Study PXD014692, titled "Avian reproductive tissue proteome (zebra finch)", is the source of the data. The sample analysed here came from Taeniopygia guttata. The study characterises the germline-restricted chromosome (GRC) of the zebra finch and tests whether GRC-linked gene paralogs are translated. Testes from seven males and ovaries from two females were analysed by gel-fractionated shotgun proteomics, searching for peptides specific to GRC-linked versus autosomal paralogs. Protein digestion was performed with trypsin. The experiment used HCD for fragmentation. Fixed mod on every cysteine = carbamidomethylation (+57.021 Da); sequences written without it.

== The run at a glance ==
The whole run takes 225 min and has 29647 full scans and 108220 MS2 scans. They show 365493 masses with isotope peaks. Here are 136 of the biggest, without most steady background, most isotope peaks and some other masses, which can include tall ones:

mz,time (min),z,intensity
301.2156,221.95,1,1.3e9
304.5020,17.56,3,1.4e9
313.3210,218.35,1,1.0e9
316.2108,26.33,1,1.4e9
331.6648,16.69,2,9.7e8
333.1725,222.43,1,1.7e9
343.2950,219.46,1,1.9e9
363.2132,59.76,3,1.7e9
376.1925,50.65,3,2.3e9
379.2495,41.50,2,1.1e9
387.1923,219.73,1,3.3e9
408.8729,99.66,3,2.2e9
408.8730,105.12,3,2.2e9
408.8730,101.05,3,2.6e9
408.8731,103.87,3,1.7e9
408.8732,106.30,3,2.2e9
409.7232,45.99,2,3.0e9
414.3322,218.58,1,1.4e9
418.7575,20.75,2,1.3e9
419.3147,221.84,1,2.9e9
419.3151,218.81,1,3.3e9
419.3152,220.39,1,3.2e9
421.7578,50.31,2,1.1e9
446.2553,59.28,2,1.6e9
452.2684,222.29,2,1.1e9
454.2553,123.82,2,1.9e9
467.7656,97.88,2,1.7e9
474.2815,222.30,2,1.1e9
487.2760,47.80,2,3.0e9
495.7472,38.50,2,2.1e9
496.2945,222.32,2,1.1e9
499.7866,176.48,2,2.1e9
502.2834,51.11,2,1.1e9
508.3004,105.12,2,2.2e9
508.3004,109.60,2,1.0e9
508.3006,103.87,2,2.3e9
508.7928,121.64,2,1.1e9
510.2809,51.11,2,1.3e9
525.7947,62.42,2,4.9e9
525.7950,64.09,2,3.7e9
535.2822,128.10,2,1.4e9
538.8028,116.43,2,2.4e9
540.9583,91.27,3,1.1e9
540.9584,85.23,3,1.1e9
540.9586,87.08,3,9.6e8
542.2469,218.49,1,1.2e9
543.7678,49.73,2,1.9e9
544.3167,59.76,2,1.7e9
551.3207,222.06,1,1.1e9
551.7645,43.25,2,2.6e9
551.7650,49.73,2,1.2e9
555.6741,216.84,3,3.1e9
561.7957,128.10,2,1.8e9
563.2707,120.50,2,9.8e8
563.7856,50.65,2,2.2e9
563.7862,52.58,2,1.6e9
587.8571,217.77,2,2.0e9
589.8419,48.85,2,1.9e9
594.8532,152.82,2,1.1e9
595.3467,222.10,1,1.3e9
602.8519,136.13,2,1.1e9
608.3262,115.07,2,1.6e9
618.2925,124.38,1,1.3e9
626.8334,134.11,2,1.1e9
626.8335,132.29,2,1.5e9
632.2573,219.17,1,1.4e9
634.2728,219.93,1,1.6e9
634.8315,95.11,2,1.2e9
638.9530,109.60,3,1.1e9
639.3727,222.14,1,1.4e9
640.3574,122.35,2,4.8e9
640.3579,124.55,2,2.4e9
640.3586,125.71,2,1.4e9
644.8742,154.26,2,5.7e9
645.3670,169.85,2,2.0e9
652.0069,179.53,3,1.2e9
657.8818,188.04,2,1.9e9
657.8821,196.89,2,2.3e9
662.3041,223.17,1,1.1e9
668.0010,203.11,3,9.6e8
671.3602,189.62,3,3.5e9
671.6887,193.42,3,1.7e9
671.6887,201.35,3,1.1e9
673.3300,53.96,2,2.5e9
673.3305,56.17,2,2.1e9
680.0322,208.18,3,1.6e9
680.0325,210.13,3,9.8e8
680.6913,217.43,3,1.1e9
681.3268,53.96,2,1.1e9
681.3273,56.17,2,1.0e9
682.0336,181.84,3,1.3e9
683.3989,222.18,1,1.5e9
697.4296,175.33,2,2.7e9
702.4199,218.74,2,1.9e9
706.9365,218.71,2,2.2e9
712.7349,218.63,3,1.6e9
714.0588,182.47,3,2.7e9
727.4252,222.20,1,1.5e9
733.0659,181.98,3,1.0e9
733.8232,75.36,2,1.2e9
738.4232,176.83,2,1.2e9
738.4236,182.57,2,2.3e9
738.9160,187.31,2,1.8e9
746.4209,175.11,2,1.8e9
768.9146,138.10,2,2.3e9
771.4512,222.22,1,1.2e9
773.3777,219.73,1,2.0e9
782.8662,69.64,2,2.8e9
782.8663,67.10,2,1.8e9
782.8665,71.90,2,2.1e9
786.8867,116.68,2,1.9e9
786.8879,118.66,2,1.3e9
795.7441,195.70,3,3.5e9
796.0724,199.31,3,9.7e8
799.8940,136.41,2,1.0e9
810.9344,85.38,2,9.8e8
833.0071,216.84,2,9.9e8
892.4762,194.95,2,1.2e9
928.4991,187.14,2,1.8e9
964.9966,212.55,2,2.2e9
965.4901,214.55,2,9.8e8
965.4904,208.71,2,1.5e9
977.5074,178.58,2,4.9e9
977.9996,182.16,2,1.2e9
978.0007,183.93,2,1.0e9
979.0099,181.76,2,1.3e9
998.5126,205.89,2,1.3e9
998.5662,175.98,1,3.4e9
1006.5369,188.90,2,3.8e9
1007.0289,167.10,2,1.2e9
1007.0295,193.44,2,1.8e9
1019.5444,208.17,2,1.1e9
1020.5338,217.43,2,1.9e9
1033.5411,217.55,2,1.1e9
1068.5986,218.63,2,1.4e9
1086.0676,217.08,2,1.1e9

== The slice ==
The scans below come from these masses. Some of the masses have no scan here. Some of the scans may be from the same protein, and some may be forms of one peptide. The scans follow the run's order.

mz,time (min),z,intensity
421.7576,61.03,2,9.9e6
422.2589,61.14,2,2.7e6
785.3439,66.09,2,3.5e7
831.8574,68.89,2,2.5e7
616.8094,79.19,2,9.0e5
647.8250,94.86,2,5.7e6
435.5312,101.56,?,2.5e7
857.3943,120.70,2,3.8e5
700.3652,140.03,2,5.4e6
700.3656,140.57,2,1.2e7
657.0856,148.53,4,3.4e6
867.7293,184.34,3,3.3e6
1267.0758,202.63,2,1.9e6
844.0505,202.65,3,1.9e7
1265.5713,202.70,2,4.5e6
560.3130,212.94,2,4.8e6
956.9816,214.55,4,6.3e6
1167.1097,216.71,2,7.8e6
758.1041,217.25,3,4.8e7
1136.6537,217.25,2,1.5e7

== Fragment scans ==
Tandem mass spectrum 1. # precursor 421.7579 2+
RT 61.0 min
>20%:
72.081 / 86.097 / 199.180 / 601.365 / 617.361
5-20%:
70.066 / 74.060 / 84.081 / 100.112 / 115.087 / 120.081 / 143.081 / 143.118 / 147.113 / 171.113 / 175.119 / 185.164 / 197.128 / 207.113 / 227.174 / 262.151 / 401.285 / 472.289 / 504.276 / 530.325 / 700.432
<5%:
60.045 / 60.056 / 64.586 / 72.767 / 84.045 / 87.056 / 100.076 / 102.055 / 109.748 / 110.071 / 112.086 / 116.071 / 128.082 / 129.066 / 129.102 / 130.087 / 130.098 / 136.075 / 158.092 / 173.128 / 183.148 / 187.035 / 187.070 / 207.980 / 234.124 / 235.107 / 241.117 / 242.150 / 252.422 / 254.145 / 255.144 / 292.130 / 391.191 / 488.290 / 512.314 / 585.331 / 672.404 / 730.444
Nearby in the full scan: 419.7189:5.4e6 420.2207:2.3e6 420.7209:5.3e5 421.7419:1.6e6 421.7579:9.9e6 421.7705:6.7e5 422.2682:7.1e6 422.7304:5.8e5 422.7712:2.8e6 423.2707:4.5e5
Marked peaks:
175.12	y1
401.29	y3
530.33	y4
601.37	y5
700.43	y6
143.08	b2
242.15	b3
158.09	y1-NH3
512.31	y4-H2O
115.09	a2
143.12	int AV-CO
171.11	int AV
199.18	int LL-CO
227.17	int LL
72.08	Imm-V
84.05	Imm-E-H2O
86.10	Imm-L/I
102.06	Imm-E
112.09	Imm-R-NH3
Leading candidate: AAVAELLR [0.75]

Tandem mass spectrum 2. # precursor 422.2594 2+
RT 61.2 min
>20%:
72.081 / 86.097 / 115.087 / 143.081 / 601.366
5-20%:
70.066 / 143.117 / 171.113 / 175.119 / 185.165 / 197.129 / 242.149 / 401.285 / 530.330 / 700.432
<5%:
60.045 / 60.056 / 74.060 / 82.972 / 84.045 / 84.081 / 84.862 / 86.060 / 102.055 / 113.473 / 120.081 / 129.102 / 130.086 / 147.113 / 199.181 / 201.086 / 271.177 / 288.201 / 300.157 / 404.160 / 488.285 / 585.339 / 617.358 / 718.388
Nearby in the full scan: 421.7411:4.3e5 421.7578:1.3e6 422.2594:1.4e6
Marked peaks:
175.12	y1
288.20	y2
401.29	y3
530.33	y4
601.37	y5
700.43	y6
143.08	b2
242.15	b3
271.18	y2-NH3
115.09	a2
143.12	int AV-CO
171.11	int AV
201.09	int AE
300.16	int VAE
72.08	Imm-V
84.05	Imm-E-H2O
86.10	Imm-L/I
102.06	Imm-E
Leading candidate: AAVAELLR selected as M+1 [0.99]

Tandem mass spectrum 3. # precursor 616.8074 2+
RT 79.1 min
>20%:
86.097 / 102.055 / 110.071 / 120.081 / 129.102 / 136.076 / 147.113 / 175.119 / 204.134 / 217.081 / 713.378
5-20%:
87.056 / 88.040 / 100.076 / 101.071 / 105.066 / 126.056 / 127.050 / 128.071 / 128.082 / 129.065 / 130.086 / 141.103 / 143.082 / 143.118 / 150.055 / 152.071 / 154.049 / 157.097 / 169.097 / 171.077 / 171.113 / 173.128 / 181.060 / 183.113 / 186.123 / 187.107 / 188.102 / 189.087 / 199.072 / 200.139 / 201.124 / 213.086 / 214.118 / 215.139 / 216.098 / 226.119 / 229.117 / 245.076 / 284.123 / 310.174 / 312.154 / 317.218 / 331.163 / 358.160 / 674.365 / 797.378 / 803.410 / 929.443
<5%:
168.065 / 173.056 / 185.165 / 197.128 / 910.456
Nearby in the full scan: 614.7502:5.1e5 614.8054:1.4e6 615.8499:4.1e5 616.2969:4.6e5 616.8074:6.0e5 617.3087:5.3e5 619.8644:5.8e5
Marked peaks:
175.12	y1
713.38	y6
929.44	y8
157.10	b2
129.10	a2
86.10	Imm-L/I
102.06	Imm-E
120.08	Imm-F
Leading candidate: VGFSEPLACPR [0.40] or DPAEQKMDLGK selected as M+1 [0.05]
Different peptides fit this precursor.

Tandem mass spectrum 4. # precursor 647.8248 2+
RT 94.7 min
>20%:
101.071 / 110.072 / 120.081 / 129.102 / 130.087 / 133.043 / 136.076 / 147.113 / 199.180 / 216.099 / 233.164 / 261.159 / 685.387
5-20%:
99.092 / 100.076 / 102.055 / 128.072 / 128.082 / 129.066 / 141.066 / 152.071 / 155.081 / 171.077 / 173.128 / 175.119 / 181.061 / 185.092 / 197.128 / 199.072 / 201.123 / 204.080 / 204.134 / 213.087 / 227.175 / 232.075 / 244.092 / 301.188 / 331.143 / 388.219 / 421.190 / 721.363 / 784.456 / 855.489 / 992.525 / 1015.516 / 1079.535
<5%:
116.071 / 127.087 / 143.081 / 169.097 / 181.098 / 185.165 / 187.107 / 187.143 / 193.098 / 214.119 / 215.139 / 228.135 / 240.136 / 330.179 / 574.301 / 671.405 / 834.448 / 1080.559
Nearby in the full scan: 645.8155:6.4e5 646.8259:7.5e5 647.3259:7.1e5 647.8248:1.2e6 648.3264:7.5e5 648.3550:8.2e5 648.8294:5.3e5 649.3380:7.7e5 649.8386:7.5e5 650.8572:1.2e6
Marked peaks:
147.11	y1
301.19	y3
388.22	y4
574.30	y5
834.45	y7
992.53	y9
216.10	b2
721.36	b7
129.10	y1-H2O
130.09	y1-NH3
199.07	b2-NH3
331.14	int WSG
421.19	int FWS
120.08	Imm-F
Leading candidate: TNSGTLFWSGPK [0.99]

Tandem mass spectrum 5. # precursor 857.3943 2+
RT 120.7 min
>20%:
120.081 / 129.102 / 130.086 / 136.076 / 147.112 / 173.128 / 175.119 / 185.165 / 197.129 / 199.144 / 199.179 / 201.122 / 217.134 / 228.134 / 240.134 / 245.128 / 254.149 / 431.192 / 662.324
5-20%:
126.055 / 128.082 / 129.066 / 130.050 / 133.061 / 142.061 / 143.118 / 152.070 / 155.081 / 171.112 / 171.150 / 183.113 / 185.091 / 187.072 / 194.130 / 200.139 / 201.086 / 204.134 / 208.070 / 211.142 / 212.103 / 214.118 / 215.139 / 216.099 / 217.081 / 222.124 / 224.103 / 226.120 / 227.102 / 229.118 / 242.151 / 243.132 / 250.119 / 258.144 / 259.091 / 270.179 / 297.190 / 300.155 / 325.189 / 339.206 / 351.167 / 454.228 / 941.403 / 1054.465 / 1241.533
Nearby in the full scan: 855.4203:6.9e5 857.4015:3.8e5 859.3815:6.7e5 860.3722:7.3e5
Marked peaks: nothing assigned
Leading candidate: no confident match

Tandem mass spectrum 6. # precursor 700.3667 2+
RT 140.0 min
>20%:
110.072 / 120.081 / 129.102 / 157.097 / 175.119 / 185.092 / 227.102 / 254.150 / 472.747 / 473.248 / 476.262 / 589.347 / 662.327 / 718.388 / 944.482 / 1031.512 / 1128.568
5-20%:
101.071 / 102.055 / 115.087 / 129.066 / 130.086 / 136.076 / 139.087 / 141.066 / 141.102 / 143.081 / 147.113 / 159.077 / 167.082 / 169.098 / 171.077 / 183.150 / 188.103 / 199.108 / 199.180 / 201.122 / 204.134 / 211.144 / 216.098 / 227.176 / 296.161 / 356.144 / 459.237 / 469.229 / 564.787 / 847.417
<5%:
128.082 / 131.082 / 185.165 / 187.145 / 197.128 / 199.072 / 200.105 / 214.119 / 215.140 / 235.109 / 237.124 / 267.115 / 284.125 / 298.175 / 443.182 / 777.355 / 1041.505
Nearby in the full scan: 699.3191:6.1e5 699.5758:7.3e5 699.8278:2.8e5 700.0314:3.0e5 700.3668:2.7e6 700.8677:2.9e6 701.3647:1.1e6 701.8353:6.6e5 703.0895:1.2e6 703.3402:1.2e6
Marked peaks:
175.12	y1
476.26	y4
589.35	y5
718.39	y6
944.48	y8
472.75	y8++
1031.51	y9
1128.57	y10
564.79	y10++
159.08	b2
459.24	y4-NH3
141.07	b2-H2O
254.15	b3-H2O
131.08	a2
157.10	int PS-CO
167.08	int PS-H2O
183.15	int LP-CO
185.09	int PS
199.11	int PE-CO
201.12	int SL
211.14	int LP
227.10	int PE
298.18	int SLP
356.14	int PEE
469.23	int PEEL
102.06	Imm-E
120.08	Imm-F
473.25	y8++ iso1
Leading candidate: ASLPSPEELPGFR [0.99]

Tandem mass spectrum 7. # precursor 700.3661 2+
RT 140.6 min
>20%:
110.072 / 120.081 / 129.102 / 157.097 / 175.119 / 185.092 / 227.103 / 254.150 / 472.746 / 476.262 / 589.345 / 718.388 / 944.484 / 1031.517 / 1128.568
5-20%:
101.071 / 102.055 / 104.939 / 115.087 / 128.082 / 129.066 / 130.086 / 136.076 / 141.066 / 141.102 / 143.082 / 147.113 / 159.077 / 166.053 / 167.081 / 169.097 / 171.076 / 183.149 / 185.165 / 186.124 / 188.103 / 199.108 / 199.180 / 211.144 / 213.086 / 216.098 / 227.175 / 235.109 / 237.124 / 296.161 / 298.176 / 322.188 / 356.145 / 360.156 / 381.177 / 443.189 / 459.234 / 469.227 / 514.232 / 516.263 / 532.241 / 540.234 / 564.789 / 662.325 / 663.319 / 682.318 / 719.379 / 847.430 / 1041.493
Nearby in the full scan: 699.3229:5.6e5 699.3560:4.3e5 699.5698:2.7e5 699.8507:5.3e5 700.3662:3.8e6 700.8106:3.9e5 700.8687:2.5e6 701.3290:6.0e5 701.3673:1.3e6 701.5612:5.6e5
Same precursor as scan 6. The peaks in common include scan 6's y4, y5, y6, y8, y8++, y9, y10 and y10++.
Marked peaks:
175.12	y1
322.19	y2
476.26	y4
589.35	y5
718.39	y6
847.43	y7
944.48	y8
472.75	y8++
1031.52	y9
516.26	y9++
1128.57	y10
564.79	y10++
159.08	b2
459.23	y4-NH3
141.07	b2-H2O
254.15	b3-H2O
157.10	int PS-CO
167.08	int PS-H2O
183.15	int LP-CO
185.09	int PS
199.11	int PE-CO
211.14	int LP
227.10	int PE
298.18	int SLP
356.15	int PEE
469.23	int PEEL
540.23	int PSPEE
102.06	Imm-E
120.08	Imm-F
Leading candidate: ASLPSPEELPGFR [0.99]

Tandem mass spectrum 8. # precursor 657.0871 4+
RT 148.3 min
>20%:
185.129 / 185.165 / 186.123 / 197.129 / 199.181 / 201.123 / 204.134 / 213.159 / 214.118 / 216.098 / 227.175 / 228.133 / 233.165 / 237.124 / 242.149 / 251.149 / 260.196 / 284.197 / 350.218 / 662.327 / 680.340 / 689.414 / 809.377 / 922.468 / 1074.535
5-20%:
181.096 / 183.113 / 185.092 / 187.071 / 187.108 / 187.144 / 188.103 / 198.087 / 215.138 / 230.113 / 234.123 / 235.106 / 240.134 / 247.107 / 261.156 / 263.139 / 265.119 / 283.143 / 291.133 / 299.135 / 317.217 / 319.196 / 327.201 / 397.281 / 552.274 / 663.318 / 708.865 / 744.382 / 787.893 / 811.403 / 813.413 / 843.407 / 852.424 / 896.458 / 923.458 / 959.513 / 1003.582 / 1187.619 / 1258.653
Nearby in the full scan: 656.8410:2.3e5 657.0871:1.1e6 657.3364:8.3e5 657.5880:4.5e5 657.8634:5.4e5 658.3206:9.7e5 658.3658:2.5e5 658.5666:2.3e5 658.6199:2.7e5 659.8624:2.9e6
Marked peaks:
260.20	y2
959.51	y8
1074.54	y9
1187.62	y10
1258.65	y11
708.87	y13++
744.38	y14++
787.89	y15++
251.15	b2
350.22	b3
552.27	b5
680.34	b6
809.38	b7
922.47	b8
843.41	y16-NH3++
662.33	b6-H2O
663.32	b6-NH3
230.11	int ASA
Leading candidate: IHVSDQELQSASAALDDGRLEELK selected as M+1 [0.90] or IHVSDQELQ(deam)SASAALDDGRLEELK [0.05]
Either deamidation, or the instrument picked a heavier isotope.

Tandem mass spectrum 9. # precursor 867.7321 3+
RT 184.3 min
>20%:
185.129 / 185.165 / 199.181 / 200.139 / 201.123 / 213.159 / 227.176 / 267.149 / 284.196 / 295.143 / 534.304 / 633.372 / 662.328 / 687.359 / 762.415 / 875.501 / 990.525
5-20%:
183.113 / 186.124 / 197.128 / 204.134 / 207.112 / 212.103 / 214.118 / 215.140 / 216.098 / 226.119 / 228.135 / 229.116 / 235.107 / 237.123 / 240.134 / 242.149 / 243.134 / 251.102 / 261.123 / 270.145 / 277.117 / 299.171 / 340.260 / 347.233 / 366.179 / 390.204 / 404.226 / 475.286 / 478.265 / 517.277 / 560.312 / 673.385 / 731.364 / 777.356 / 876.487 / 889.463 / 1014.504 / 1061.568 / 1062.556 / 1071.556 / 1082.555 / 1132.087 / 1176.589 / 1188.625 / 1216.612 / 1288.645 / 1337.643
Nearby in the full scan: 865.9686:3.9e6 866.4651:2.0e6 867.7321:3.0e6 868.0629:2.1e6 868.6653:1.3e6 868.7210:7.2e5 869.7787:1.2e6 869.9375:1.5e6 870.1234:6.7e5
Marked peaks:
534.30	y4
633.37	y5
762.42	y6
875.50	y7
990.53	y8
1061.57	y9
1176.59	y10
185.13	b2
284.20	b3
560.31	b5
517.28	y4-NH3
390.20	int FEL
Leading candidate: ALVFELCCNDDSDADIEVPYVR selected as M+1 [0.95]

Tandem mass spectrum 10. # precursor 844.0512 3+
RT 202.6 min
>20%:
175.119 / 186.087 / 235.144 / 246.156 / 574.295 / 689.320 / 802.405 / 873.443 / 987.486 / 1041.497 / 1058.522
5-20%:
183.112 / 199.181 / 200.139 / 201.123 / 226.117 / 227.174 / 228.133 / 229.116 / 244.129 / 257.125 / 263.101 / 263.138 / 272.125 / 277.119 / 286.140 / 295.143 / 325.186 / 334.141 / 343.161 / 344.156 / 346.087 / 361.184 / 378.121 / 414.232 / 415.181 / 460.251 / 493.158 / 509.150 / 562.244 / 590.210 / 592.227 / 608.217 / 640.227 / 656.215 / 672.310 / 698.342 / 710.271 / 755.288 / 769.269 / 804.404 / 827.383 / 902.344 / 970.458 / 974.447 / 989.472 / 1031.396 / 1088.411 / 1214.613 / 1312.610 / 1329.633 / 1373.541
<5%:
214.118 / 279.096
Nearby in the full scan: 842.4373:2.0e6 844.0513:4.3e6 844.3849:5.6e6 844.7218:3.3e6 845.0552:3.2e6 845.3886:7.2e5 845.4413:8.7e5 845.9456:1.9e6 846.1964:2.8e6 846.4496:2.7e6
Marked peaks:
175.12	y1
246.16	y2
361.18	y3
460.25	y4
574.30	y5
689.32	y6
802.41	y7
873.44	y8
987.49	y9
1058.52	y10
1214.61	y12
1329.63	y13
263.14	b2
608.22	b5
755.29	b6
1031.40	b8
1088.41	b9
1373.54	b12
344.16	y3-NH3
970.46	y9-NH3
1041.50	y10-NH3
1312.61	y13-NH3
590.21	b5-H2O
235.14	a2
186.09	int AN
201.12	int LD-CO
214.12	int NV
228.13	int GVA
229.12	int LD
257.13	int ANA
263.10	int DF
272.13	int DGV
277.12	int FE
279.10	int YD
286.14	int GLD
295.14	int FF
334.14	int FEG
343.16	int LDN
346.09	int DDD
415.18	int EGLD
493.16	int DDDF
509.15	int YDDD
Leading candidate: VYDDDFFEGLDGVANALDNVDAR [0.99]

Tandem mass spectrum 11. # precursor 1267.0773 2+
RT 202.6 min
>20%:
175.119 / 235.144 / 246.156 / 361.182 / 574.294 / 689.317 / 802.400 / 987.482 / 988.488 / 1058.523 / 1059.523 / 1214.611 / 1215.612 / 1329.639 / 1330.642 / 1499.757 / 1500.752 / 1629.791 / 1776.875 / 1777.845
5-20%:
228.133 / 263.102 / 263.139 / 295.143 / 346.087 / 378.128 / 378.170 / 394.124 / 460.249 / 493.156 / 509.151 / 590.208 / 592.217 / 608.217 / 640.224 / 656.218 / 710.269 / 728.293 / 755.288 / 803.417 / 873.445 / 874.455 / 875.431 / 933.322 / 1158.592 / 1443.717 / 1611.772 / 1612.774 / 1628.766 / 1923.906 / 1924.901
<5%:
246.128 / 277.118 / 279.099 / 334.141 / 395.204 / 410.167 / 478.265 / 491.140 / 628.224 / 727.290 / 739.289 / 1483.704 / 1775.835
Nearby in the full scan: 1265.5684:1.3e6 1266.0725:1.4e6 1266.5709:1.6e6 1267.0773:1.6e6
Marked peaks:
175.12	y1
246.16	y2
361.18	y3
460.25	y4
574.29	y5
689.32	y6
802.40	y7
873.45	y8
987.48	y9
1058.52	y10
1214.61	y12
1329.64	y13
1499.76	y15
1628.77	y16
1775.84	y17
263.14	b2
378.17	b3
608.22	b5
755.29	b6
1611.77	y16-NH3
590.21	b5-H2O
235.14	a2
727.29	a6
228.13	int GVA
263.10	int DF
277.12	int FE
279.10	int YD
295.14	int FF
334.14	int FEG
346.09	int DDD
378.13	int DDF
394.12	int YDD
410.17	int DFF
493.16	int DDDF
509.15	int YDDD
728.29	a6 iso1
874.46	y8 iso1
988.49	y9 iso1
1059.52	y10 iso1
1215.61	y12 iso1
1330.64	y13 iso1
1500.75	y15 iso1
1612.77	y16-NH3 iso1
Leading candidate: VYDDDFFEGLDGVANALDNVDAR selected as M+3 [0.85] or VYDDDFFEGLDGVAN(deam)ALDNVDAR selected as M+2 [0.10]
Either deamidation, or the instrument picked a heavier isotope.

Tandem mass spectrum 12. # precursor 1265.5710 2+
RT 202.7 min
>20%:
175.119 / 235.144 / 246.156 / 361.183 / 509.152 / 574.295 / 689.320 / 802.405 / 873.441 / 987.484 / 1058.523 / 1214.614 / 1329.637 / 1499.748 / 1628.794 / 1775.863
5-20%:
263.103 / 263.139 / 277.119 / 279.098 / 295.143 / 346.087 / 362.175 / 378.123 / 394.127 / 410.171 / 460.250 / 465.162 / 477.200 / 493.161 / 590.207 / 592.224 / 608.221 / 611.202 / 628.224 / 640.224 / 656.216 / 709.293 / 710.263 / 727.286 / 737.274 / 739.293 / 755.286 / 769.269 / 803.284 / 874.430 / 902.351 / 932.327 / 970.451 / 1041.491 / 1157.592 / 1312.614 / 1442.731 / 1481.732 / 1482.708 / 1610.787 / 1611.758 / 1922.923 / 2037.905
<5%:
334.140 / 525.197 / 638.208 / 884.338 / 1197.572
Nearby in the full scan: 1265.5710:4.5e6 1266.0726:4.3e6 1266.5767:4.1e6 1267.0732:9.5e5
Same neutral mass as scan 10, in a different charge state and at about the same time. Shared peaks include that scan's y5, y6, y7, y8, y9, y10, y12 and y13.
Marked peaks:
175.12	y1
246.16	y2
361.18	y3
460.25	y4
574.30	y5
689.32	y6
802.41	y7
873.44	y8
987.48	y9
1058.52	y10
1157.59	y11
1214.61	y12
1329.64	y13
1442.73	y14
1499.75	y15
1628.79	y16
1775.86	y17
1922.92	y18
263.14	b2
608.22	b5
755.29	b6
902.35	b7
970.45	y9-NH3
1041.49	y10-NH3
1312.61	y13-NH3
1481.73	y15-H2O
1482.71	y15-NH3
1610.79	y16-H2O
1611.76	y16-NH3
590.21	b5-H2O
737.27	b6-H2O
884.34	b7-H2O
235.14	a2
263.10	int DF
277.12	int FE
279.10	int YD
295.14	int FF
334.14	int FEG
346.09	int DDD
394.13	int YDD
410.17	int DFF
493.16	int DDDF
509.15	int YDDD
525.20	int DDFF
Leading candidate: VYDDDFFEGLDGVANALDNVDAR [0.99]

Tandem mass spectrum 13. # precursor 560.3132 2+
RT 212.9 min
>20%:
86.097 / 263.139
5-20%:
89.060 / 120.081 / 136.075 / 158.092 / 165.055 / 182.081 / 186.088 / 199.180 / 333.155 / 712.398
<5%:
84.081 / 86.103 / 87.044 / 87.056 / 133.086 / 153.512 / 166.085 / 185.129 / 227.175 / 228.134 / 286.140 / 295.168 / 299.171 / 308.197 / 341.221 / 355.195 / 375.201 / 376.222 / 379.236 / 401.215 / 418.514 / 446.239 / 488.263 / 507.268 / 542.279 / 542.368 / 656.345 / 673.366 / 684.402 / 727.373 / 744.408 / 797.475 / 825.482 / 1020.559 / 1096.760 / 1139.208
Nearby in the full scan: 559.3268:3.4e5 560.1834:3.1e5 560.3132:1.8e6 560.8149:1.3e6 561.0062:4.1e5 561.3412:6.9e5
Marked peaks:
166.09	y1
263.14	y2
376.22	y3
186.09	b2
333.16	b3
446.24	b4
673.37	b6
744.41	b7
656.35	b6-NH3
727.37	b7-NH3
87.06	a1
158.09	a2
185.13	int LA
228.13	int LN
299.17	int NLA
375.20	int FLN
86.10	Imm-L/I
120.08	Imm-F
Leading candidate: NAFLNLALPF [0.99]

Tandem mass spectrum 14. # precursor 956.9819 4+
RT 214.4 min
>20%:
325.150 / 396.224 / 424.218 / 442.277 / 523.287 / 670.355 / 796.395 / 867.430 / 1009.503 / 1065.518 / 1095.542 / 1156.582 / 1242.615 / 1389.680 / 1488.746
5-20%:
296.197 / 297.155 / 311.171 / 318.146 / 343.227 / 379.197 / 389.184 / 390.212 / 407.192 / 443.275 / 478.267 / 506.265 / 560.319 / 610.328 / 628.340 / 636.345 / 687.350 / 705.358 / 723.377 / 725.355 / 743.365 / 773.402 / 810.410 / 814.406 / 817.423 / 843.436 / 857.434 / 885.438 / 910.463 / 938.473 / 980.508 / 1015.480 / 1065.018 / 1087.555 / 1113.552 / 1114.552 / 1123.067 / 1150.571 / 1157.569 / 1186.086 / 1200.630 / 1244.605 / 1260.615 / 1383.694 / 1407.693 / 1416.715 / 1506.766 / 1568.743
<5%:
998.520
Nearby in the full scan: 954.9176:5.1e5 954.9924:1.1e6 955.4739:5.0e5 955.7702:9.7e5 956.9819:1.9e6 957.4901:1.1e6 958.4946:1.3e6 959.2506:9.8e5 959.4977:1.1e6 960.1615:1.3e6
Marked peaks:
390.21	y4
560.32	y6
723.38	y7
810.41	y8
938.47	y9
1009.50	y10
1156.58	y11
1383.69	y13
1015.48	b17++
1065.02	b18++
1114.55	b19++
743.37	b19+++
814.41	b22+++
705.36	y7-H2O
867.43	b15-H2O++
1065.52	b18++ iso1
Leading candidate: CPHPLVFNPDNPLHLDYVVAAANLFAQSYGIAGSR selected as M+1 [0.85]

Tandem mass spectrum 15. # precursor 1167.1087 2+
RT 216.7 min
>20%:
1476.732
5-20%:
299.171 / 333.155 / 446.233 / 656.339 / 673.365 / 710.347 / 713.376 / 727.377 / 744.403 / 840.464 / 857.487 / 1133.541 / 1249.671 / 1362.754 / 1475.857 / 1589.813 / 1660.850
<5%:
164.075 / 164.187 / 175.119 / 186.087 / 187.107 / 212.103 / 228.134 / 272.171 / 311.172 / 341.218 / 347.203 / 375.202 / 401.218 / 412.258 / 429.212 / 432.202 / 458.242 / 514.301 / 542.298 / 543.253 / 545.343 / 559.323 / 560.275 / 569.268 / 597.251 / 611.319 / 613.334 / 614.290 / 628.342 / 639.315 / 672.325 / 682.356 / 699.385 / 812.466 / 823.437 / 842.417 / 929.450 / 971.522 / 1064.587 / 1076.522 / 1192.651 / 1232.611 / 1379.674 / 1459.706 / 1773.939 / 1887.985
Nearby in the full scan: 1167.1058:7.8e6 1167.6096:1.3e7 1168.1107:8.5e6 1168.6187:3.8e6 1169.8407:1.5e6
Against scan 13, the neutral mass is about 1213.59 Da heavier. Recurring here: scan 13's b2, b3, b6 and b7. Moved by the same mass: scan 13's y1 to 1379.67 (y12 here), y2 to 1476.73 (y13 here), y3 to 1589.81 (y14 here).
Marked peaks:
175.12	y1
272.17	y2
432.20	y3
713.38	y6
842.42	y7
929.45	y8
1076.52	y9
1133.54	y10
1232.61	y11
1379.67	y12
1476.73	y13
1589.81	y14
1660.85	y15
1773.94	y16
1887.99	y17
186.09	b2
333.16	b3
673.37	b6
744.40	b7
857.49	b8
1459.71	y13-NH3
429.21	b4-NH3
543.25	b5-NH3
656.34	b6-NH3
727.38	b7-NH3
840.46	b8-NH3
228.13	int LN
299.17	int NLA
341.22	int LNL
375.20	int FLN
401.22	int PFVG
412.26	int LNLA
Leading candidate: NAFLNLALPFVGFSEPLACPR [0.99]

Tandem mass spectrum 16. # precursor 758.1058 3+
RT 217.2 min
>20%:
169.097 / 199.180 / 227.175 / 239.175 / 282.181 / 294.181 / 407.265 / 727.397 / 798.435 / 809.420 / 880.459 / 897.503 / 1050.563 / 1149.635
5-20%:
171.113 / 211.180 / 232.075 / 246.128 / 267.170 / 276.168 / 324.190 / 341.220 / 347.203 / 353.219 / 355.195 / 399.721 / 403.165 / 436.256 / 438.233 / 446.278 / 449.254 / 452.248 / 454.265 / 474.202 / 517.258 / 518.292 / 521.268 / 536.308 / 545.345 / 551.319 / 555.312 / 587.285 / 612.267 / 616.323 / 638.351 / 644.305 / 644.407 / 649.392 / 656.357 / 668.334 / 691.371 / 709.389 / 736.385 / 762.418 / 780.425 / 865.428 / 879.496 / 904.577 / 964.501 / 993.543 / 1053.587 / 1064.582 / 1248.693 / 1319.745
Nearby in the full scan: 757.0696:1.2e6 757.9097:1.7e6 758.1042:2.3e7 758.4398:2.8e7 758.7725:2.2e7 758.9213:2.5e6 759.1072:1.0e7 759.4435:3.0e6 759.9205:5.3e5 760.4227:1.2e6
Marked peaks:
294.18	y2
407.27	y3
536.31	y4
649.39	y5
809.42	y6
880.46	y7
993.54	y8
1050.56	y9
1149.64	y10
1248.69	y11
1319.75	y12
227.18	b2
276.17	y2-H2O
518.29	y4-H2O
199.18	a2
169.10	int PA
171.11	int AV
232.08	int AC
282.18	int IPA
341.22	int AAVV
353.22	int PAIA
403.17	int CLE
454.27	int PAIAT
474.20	int ACLE
555.31	int PAIATT
Leading candidate: IIPAIATTTAAVVGLACLELFK [0.99]

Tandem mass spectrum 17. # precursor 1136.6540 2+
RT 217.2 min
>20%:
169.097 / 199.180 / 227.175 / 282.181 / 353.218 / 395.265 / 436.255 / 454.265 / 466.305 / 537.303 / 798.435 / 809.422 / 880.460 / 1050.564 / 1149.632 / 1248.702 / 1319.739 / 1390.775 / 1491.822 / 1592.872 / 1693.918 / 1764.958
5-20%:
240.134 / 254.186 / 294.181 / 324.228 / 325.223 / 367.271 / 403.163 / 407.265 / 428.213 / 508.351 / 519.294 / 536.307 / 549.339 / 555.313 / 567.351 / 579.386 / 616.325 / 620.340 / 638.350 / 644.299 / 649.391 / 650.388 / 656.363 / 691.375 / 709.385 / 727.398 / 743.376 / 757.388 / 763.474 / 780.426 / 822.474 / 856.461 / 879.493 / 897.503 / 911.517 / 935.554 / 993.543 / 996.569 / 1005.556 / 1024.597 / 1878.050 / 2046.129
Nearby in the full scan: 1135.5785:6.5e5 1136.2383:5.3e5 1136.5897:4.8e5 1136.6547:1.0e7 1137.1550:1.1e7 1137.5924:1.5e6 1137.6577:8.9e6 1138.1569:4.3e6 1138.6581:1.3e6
The same neutral mass as scan 16, at another charge and at about the same time. Recurring here: that scan's y5, y6, y7, y8, y9, y10, y11 and y12.
Marked peaks:
294.18	y2
407.27	y3
536.31	y4
649.39	y5
809.42	y6
880.46	y7
993.54	y8
1050.56	y9
1149.63	y10
1248.70	y11
1319.74	y12
1390.78	y13
1491.82	y14
1592.87	y15
1693.92	y16
1764.96	y17
1878.05	y18
2046.13	y20
227.18	b2
324.23	b3
395.27	b4
508.35	b5
579.39	b6
1024.60	b11
763.47	b8-H2O
935.55	b10-H2O
199.18	a2
367.27	a4
169.10	int PA
282.18	int IPA
353.22	int PAIA
403.16	int CLE
454.27	int PAIAT
555.31	int PAIATT
Leading candidate: IIPAIATTTAAVVGLACLELFK [0.99]

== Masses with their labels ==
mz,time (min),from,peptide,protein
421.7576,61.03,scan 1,AAVAELLR (uncertain),"UBA1, if the peptide is right"
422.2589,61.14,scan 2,AAVAELLR selected as M+1,UBA1
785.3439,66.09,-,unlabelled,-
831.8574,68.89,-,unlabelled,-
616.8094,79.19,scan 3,VGFSEPLACPR (only a guess),"UBA1, if the peptide is right"
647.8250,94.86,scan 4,TNSGTLFWSGPK,UBA1
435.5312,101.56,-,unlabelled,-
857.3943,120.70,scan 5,unlabelled,-
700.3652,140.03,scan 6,ASLPSPEELPGFR,UBA1
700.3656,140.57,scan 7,ASLPSPEELPGFR,UBA1
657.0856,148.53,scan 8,IHVSDQELQSASAALDDGRLEELK selected as M+1,UBA1
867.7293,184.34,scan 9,ALVFELCCNDDSDADIEVPYVR selected as M+1,UBA1
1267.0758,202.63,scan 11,VYDDDFFEGLDGVANALDNVDAR selected as M+3,UBA1
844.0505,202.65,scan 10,VYDDDFFEGLDGVANALDNVDAR,UBA1
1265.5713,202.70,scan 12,VYDDDFFEGLDGVANALDNVDAR,UBA1
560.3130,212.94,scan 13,NAFLNLALPF,UBA1
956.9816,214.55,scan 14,CPHPLVFNPDNPLHLDYVVAAANLFAQSYGIAGSR selected as M+1,UBA1
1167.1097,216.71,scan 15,NAFLNLALPFVGFSEPLACPR,UBA1
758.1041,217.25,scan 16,IIPAIATTTAAVVGLACLELFK,UBA1
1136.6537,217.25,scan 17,IIPAIATTTAAVVGLACLELFK,UBA1

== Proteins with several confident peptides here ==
- Scans 2, 4, 6, 7, 8, 9, 10, 11, 12, 13, 14, 15, 16 and 17: 10 peptides of E1 ubiquitin-activating enzyme (UBA1, A0A674H8E1). These scans cover residues 460-482, 636-647, 649-683, 686-693, 708-744, 791-812, 825-845 and 934-955 of its 959 residues. Scans 1 and 3 may belong here too.